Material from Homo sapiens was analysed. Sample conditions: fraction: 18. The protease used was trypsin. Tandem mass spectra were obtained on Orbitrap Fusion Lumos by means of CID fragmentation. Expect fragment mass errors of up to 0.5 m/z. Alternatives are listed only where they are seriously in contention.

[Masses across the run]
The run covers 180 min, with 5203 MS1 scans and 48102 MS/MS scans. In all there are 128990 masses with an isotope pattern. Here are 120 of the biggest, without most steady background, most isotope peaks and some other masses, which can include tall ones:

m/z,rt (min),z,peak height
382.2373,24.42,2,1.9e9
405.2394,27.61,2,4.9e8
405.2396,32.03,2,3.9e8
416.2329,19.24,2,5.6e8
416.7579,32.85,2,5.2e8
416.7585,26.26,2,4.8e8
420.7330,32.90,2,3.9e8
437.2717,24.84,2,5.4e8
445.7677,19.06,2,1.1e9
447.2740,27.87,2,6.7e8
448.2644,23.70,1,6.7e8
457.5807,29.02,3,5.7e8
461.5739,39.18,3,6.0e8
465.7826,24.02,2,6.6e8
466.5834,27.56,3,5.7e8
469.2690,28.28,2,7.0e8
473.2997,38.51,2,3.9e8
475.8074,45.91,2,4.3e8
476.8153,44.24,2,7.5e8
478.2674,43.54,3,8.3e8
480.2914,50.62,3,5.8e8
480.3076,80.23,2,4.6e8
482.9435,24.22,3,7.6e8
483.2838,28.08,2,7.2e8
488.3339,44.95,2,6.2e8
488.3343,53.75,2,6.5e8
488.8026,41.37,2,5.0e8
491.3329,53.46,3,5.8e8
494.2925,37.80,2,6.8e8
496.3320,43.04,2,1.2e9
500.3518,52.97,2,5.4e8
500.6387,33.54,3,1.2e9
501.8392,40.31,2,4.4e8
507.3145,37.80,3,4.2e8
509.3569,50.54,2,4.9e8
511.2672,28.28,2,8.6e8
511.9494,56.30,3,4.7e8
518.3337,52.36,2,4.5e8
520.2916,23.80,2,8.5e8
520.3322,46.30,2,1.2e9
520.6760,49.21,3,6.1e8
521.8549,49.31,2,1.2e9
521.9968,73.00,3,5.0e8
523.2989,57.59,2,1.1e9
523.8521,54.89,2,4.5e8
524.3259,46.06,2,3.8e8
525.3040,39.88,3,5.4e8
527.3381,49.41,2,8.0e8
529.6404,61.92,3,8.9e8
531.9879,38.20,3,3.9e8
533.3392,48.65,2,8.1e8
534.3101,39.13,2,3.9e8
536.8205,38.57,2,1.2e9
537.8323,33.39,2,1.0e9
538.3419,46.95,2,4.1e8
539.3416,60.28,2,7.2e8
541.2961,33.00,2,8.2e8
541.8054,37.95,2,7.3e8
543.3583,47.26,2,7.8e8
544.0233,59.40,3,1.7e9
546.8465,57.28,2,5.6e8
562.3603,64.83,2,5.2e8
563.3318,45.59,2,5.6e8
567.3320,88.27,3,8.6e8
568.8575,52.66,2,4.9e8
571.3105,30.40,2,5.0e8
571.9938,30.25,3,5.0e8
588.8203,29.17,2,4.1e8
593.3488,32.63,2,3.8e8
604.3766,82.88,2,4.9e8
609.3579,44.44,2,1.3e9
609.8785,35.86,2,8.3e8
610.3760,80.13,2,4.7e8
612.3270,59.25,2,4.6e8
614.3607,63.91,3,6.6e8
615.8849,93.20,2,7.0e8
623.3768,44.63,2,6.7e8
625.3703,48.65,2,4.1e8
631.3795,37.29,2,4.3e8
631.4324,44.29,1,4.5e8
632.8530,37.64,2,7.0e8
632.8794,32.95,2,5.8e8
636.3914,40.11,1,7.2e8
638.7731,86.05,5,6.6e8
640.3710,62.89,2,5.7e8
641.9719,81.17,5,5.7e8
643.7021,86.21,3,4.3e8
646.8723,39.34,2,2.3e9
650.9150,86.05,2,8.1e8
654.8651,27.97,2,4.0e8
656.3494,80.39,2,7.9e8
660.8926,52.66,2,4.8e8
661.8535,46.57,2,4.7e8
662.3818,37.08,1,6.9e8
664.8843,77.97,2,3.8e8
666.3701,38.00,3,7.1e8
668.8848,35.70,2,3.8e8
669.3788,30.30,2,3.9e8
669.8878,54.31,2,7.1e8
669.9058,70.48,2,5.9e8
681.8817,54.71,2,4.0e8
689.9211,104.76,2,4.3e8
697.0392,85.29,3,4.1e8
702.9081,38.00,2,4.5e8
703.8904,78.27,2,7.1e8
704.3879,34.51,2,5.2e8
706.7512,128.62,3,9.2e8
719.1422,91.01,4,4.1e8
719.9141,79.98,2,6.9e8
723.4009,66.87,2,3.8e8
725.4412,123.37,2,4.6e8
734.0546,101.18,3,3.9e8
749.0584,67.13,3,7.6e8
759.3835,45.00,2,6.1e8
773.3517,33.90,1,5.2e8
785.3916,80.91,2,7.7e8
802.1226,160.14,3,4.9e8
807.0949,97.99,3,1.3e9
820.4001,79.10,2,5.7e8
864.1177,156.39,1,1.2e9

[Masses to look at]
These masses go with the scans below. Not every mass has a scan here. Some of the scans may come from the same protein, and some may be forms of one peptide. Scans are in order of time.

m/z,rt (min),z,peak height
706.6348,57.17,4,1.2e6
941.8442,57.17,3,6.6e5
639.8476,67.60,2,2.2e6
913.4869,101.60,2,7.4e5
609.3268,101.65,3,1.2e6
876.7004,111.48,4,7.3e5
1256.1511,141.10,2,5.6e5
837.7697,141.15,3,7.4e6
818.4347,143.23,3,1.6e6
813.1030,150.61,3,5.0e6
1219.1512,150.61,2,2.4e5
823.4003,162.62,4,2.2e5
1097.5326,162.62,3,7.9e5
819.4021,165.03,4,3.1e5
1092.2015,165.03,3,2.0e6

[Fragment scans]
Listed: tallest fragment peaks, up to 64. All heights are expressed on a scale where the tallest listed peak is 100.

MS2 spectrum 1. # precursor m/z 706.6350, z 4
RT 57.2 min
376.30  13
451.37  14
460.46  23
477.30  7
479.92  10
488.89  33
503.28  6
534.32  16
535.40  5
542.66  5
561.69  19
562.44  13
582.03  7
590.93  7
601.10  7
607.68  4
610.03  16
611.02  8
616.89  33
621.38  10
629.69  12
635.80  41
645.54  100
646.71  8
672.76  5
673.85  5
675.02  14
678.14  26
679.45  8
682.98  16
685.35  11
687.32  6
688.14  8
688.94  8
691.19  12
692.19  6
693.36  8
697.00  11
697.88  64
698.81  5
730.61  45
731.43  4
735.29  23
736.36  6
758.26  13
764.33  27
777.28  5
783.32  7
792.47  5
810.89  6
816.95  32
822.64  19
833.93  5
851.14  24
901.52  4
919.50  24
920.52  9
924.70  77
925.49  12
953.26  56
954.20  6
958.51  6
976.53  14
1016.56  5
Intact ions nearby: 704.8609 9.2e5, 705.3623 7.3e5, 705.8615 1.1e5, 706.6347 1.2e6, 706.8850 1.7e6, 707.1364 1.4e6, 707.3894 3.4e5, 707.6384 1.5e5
Suggested sequence: [TMT6plex]-K[TMT6plex]ASGSGGGSAALGPSGFGPSGGSGTK[TMT6plex]
How sure: 0.99
Annotation: 376.30 y1, 460.46 y8++, 477.30 y2, 488.89 y9++, 534.32 y3, 535.40 y3 13C, 562.44 y10++, 590.93 y11++, 610.03 b10++, 621.38 y4, 645.54 b11++, 682.98 y13++, 730.61 b13++, 735.29 y6, 736.36 y6 13C, 822.64 b15++, 851.14 b16++, 901.52 y8-H2O, 919.50 y8, 920.52 y8 13C, 924.70 b17++, 953.26 b18++, 958.51 y9-H2O, 976.53 y9

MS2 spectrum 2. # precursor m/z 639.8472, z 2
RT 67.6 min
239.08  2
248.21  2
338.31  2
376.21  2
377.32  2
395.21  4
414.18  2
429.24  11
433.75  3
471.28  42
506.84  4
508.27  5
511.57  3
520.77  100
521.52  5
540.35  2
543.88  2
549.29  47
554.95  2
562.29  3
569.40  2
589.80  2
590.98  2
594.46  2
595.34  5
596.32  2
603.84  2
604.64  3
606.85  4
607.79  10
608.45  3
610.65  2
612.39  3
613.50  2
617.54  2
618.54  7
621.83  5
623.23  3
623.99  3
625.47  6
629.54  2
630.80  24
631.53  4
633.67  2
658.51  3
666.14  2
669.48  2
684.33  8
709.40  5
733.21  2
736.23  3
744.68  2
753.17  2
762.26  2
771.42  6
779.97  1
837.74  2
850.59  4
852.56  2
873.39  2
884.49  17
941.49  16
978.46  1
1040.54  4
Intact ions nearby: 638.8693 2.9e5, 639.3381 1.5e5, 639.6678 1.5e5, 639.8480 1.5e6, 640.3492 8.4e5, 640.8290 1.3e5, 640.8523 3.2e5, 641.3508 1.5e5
Suggested sequence: [TMT6plex]-AQPSASLGVGY
How sure: 0.99
Annotation: 239.08 y2, 395.21 y4, 429.24 b2, 630.80 precursor-H2O++, 684.33 b5, 771.42 b6, 884.49 b7, 941.49 b8, 1040.54 b9

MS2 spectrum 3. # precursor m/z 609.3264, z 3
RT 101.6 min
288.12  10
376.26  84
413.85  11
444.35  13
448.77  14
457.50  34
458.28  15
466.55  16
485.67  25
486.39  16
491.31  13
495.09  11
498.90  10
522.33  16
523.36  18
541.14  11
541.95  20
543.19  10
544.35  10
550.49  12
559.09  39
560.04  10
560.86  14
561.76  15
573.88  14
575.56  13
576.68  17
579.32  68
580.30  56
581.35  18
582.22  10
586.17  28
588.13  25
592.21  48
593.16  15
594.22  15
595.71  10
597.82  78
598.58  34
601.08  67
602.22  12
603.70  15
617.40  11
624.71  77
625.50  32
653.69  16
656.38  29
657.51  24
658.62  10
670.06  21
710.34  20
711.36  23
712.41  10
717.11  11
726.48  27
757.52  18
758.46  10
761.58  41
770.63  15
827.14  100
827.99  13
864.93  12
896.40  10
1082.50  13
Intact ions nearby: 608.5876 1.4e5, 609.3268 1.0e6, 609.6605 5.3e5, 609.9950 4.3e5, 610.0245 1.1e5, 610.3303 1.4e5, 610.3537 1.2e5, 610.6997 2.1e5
Suggested sequence: [TMT6plex]-IEAITSSGQMGSFIR
How sure: 0.90
Annotation: 288.12 y2, 444.35 a2, 457.50 b7-H2O++, 466.55 b7++, 495.09 b8++, 522.33 y4, 559.09 b9++, 579.32 y5, 586.17 y11++, 624.71 b10++, 656.38 b4, 710.34 y6, 757.52 b5, 758.46 b5 13C

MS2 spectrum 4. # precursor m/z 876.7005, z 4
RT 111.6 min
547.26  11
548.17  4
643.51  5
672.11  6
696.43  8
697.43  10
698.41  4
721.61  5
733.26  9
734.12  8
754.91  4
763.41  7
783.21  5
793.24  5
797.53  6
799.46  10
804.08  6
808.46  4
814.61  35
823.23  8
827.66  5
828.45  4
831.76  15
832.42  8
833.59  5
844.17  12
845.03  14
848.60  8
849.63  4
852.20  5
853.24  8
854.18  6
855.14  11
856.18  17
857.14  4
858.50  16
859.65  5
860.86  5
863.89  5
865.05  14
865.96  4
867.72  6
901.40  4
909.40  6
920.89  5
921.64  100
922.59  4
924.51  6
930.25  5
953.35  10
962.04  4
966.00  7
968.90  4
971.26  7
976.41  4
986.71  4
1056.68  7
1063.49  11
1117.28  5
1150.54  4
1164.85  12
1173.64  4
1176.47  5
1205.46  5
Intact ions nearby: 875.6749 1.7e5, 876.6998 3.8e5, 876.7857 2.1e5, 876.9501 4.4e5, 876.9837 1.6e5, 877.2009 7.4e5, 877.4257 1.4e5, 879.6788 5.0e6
Suggested sequence: [TMT6plex]-K[TMT6plex]YQDEYGVSSIIPNFQISQDSVGNSNR
How sure: 0.99
Annotation: 547.26 y5, 548.17 y5 13C, 733.26 y7, 831.76 y15++, 848.60 y8, 849.63 y8 13C, 865.05 b11++, 921.64 b12++, 976.41 y9, 1063.49 y10, 1164.85 b16++, 1176.47 y11

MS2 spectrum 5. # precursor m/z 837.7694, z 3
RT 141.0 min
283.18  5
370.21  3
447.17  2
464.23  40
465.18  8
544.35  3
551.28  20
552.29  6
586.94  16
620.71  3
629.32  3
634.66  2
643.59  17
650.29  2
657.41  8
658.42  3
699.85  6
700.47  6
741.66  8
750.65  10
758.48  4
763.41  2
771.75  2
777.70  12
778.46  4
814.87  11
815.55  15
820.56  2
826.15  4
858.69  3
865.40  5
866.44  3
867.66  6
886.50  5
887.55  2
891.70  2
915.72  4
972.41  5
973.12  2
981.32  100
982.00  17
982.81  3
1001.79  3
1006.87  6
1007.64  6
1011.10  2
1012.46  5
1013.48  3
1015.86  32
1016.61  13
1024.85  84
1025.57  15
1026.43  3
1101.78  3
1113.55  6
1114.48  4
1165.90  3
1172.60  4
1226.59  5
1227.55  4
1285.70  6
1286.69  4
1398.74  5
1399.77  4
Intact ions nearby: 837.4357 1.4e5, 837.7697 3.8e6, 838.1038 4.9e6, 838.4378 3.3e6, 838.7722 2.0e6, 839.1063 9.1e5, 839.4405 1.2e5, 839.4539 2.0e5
Suggested sequence: [TMT6plex]-SNLLTQDNGILTFSNLSPGQY
How sure: 0.99
Annotation: 447.17 y4-NH3, 464.23 y4, 465.18 y4 13C, 544.35 b3, 551.28 y5, 552.29 y5 13C, 586.94 b9++, 643.59 b10++, 657.41 b4, 658.42 b4 13C, 750.65 b12++, 758.48 b5, 814.87 b13-H2O++, 865.40 y8, 866.44 y8 13C, 867.66 b14++, 886.50 b6, 887.55 b6 13C, 981.32 b16++, 1012.46 y9, 1013.48 y9 13C, 1015.86 b17-H2O++, 1024.85 b17++, 1101.78 b19++, 1113.55 y10, 1114.48 y10 13C, 1172.60 b9, 1226.59 y11, 1227.55 y11 13C, 1285.70 b10, 1286.69 b10 13C, 1398.74 b11, 1399.77 b11 13C

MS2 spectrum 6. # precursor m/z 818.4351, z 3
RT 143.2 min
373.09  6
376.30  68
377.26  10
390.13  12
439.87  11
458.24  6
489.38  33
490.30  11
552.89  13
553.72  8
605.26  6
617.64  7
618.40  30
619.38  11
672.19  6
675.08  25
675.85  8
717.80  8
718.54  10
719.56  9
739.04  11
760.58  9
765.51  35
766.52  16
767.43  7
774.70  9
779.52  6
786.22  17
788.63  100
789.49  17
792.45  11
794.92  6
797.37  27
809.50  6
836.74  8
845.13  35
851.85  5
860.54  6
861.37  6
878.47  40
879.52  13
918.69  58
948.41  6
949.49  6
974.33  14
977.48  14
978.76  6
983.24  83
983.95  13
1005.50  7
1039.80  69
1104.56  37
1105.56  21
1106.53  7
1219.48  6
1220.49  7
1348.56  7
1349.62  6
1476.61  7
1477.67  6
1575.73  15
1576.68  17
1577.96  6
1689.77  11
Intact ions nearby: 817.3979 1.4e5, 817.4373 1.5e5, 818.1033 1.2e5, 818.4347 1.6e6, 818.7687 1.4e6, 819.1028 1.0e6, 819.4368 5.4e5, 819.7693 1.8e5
Suggested sequence: [TMT6plex]-DIFLDDGVDEQVLM[Oxidation]ELK[TMT6plex]
How sure: 0.99
Annotation: 376.30 y1, 377.26 y1 13C, 439.87 y5++, 458.24 b2, 489.38 y2, 490.30 y2 13C, 552.89 b8++, 605.26 b3, 618.40 y3, 619.38 y3 13C, 675.08 b10++, 718.54 b4, 739.04 b11++, 765.51 y4, 766.52 y4 13C, 779.52 b12-H2O++, 788.63 b12++, 845.13 b13++, 860.54 y5-H2O, 878.47 y5, 879.52 y5 13C, 918.69 b14++, 948.41 b6, 977.48 y6 or a7, 983.24 b15++, 1005.50 b7, 1039.80 b16++, 1104.56 b8, 1219.48 b9, 1348.56 b10, 1476.61 b11, 1477.67 b11 13C, 1575.73 b12, 1576.68 b12 13C

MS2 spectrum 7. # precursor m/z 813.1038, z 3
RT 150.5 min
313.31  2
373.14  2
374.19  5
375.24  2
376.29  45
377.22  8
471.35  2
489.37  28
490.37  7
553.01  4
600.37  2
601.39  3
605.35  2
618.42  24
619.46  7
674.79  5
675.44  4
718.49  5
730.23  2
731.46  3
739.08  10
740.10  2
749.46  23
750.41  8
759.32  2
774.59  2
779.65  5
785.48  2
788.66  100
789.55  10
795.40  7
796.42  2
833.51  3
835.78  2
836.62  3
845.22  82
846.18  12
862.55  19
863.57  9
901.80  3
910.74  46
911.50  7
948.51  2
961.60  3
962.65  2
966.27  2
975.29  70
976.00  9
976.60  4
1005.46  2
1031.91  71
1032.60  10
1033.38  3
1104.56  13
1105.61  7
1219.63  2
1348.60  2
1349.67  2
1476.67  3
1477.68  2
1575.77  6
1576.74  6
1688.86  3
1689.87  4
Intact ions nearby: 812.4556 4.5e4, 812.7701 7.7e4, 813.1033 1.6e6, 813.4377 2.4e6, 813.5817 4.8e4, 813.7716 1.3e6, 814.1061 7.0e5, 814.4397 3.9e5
Against scan 6, this peptide measures about 15.99 Da lighter. Recurring here: scan 6's b11, b11++, b12, b12++, b13++, y1, y2 and y3. Shifted by that mass, divided by the ion's charge: that scan's b14++ to 910.74, b15++ to 975.29, b16++ to 1031.91, y4 to 749.46, y5 to 862.55.
Suggested sequence: [TMT6plex]-DIFLDDGVDEQVLMELK[TMT6plex]
How sure: 0.99
Annotation: 376.29 y1, 377.22 y1 13C, 471.35 y2-H2O, 489.37 y2, 490.37 y2 13C, 553.01 b8++, 600.37 y3-H2O, 605.35 b3, 618.42 y3, 619.46 y3 13C, 674.79 b10++, 718.49 b4, 731.46 y4-H2O, 739.08 b11++, 749.46 y4, 750.41 y4 13C, 788.66 b12++, 833.51 b5, 845.22 b13++, 862.55 y5, 863.57 y5 13C, 910.74 b14++, 948.51 b6, 961.60 y6, 962.65 y6 13C, 975.29 b15++, 1005.46 b7, 1031.91 b16++, 1104.56 b8, 1105.61 b8 13C, 1219.63 b9, 1348.60 b10, 1349.67 b10 13C, 1476.67 b11, 1477.68 b11 13C, 1575.77 b12, 1576.74 b12 13C, 1688.86 b13

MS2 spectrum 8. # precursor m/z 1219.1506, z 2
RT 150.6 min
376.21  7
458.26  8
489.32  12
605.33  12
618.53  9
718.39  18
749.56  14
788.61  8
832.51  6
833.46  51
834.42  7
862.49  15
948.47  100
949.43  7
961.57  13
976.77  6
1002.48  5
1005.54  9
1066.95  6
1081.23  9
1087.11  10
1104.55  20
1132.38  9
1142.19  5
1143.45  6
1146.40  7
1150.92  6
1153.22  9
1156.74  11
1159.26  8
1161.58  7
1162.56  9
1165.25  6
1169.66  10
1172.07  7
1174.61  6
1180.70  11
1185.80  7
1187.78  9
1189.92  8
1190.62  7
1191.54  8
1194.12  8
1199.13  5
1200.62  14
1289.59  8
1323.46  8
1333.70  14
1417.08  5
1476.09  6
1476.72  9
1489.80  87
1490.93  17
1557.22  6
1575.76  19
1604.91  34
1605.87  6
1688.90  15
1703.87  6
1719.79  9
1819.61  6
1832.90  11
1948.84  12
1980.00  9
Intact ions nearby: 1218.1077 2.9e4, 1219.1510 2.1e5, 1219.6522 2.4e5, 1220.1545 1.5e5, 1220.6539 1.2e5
Same neutral mass as scan 7, at another charge and at about the same time. Shared peaks include that scan's b12, b13, y1, y2, y3, y4, y5 and y6.
Suggested sequence: [TMT6plex]-DIFLDDGVDEQVLMELK[TMT6plex]
How sure: 0.99
Annotation: 376.21 y1, 458.26 b2, 489.32 y2, 605.33 b3, 618.53 y3, 718.39 b4, 749.56 y4, 833.46 b5, 834.42 b5 13C, 862.49 y5, 948.47 b6, 949.43 b6 13C, 961.57 y6, 1005.54 b7, 1104.55 b8, 1191.54 a9, 1200.62 y8-H2O, 1333.70 y9, 1476.72 b11, 1489.80 y11, 1490.93 y11 13C, 1575.76 b12, 1604.91 y12, 1605.87 y12 13C, 1688.90 b13, 1719.79 y13, 1832.90 y14, 1948.84 b15, 1980.00 y15

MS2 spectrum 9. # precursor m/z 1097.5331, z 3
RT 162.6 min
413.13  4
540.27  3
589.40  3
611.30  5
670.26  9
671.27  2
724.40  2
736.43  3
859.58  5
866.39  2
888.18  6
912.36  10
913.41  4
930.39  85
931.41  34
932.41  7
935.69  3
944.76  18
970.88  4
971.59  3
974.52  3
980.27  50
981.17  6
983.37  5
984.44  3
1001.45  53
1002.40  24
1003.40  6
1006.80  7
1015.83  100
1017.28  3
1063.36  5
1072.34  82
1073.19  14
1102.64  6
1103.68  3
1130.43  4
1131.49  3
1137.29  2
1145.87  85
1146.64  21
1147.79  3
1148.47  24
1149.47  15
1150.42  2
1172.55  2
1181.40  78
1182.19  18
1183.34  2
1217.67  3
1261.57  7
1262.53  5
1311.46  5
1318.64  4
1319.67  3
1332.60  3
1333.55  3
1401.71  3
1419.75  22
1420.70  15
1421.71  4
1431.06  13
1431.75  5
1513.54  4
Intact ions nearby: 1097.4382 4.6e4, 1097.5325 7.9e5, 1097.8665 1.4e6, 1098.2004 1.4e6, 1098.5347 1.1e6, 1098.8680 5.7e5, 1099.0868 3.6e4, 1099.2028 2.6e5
Suggested sequence: [TMT6plex]-IFVGNVDGADTTPEELAALFAPYGTVM[Oxidation]SC[Carbamidomethyl]
How sure: 0.98
Annotation: 413.13 y3, 589.40 b3, 670.26 y6, 671.27 y6 13C, 859.58 b6, 912.36 y8-H2O, 913.41 y8-H2O 13C, 930.39 y8, 931.41 y8 13C, 944.76 b16++, 974.52 b7, 980.27 b17++, 983.37 y9-H2O, 984.44 y9-H2O 13C, 1001.45 y9, 1002.40 y9 13C, 1015.83 b18++, 1072.34 b19++, 1102.64 b9, 1103.68 b9 13C, 1130.43 y10-H2O, 1131.49 y10-H2O 13C, 1145.87 b20++, 1148.47 y10, 1149.47 y10 13C, 1181.40 b21++, 1217.67 b10, 1261.57 y11, 1262.53 y11 13C, 1318.64 b11, 1319.67 b11 13C, 1332.60 y12, 1333.55 y12 13C, 1401.71 b12-H2O, 1419.75 b12, 1420.70 b12 13C, 1431.06 b26-H2O++

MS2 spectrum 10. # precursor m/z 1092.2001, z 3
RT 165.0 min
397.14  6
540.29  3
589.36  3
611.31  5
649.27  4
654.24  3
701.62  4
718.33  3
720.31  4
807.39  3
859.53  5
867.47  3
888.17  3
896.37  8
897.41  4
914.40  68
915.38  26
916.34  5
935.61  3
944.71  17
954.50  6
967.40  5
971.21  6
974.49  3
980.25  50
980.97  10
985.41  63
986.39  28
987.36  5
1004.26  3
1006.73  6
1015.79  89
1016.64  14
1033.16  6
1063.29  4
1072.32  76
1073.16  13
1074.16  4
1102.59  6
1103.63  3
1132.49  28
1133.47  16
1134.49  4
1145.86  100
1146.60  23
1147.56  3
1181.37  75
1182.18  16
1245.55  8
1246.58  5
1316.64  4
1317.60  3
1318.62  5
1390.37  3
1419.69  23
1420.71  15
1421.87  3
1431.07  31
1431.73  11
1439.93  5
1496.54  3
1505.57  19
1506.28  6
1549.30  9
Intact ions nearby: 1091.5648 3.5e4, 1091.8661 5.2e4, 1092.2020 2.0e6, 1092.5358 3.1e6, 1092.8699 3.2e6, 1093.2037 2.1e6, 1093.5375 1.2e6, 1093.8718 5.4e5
Compared with scan 9, the neutral mass is about 16.00 Da lighter. The peaks in common include that scan's b11, b12, b16++, b17++, b18++, b19++, b20++ and b21++. Shifted by that mass: scan 9's y3 to 397.14, y6 to 654.24, y8 to 914.40, y9 to 985.41, y10 to 1132.49.
Suggested sequence: [TMT6plex]-IFVGNVDGADTTPEELAALFAPYGTVMSC[Carbamidomethyl]
How sure: 0.90
Annotation: 397.14 y3, 589.36 b3, 654.24 y6, 859.53 b6, 888.17 b15++, 896.37 y8-H2O, 897.41 y8-H2O 13C, 914.40 y8, 915.38 y8 13C, 935.61 b16-H2O++, 944.71 b16++, 967.40 y9-H2O, 974.49 b7, 980.25 b17++, 985.41 y9, 986.39 y9 13C, 1015.79 b18++, 1072.32 b19++, 1102.59 b9, 1103.63 b9 13C, 1132.49 y10, 1133.47 y10 13C, 1145.86 b20++, 1181.37 b21++, 1245.55 y11, 1246.58 y11 13C, 1316.64 y12, 1317.60 y12 13C, 1318.62 b11, 1390.37 b25++, 1419.69 b12, 1420.71 b12 13C, 1431.07 b26-H2O++, 1439.93 b26++, 1505.57 b27++

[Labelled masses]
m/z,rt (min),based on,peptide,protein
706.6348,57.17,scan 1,[TMT6plex]-K[TMT6plex]ASGSGGGSAALGPSGFGPSGGSGTK[TMT6plex],BRD2
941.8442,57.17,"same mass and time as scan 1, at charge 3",[TMT6plex]-K[TMT6plex]ASGSGGGSAALGPSGFGPSGGSGTK[TMT6plex],BRD2
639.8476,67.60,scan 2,[TMT6plex]-AQPSASLGVGY,RBM14
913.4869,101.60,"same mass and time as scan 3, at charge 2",[TMT6plex]-IEAITSSGQMGSFIR,GLE1
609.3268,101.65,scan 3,[TMT6plex]-IEAITSSGQMGSFIR,GLE1
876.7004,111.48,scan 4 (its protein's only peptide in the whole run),[TMT6plex]-K[TMT6plex]YQDEYGVSSIIPNFQISQDSVGNSNR,RNF138 (rests on one peptide)
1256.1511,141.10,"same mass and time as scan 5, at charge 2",[TMT6plex]-SNLLTQDNGILTFSNLSPGQY,NOMO1 (or a close relative)
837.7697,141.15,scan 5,[TMT6plex]-SNLLTQDNGILTFSNLSPGQY,NOMO1 (or a close relative)
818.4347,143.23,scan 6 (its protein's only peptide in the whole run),[TMT6plex]-DIFLDDGVDEQVLM[Oxidation]ELK[TMT6plex],GTF2A1 (rests on one peptide)
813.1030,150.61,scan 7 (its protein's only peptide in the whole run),[TMT6plex]-DIFLDDGVDEQVLMELK[TMT6plex],GTF2A1 (rests on one peptide)
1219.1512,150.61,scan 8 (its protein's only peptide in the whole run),[TMT6plex]-DIFLDDGVDEQVLMELK[TMT6plex],GTF2A1 (rests on one peptide)
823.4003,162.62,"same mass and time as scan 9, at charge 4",[TMT6plex]-IFVGNVDGADTTPEELAALFAPYGTVM[Oxidation]SC[Carbamidomethyl],RBM14
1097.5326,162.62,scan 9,[TMT6plex]-IFVGNVDGADTTPEELAALFAPYGTVM[Oxidation]SC[Carbamidomethyl],RBM14
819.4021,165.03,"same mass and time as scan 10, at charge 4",[TMT6plex]-IFVGNVDGADTTPEELAALFAPYGTVMSC[Carbamidomethyl],RBM14
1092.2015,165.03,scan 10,[TMT6plex]-IFVGNVDGADTTPEELAALFAPYGTVMSC[Carbamidomethyl],RBM14

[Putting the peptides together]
- Scans 2, 9 and 10: 2 peptides of RNA-binding protein 14 (RBM14, Q96PK6). These scans cover residues 3-31 and 251-261 of its 669 residues.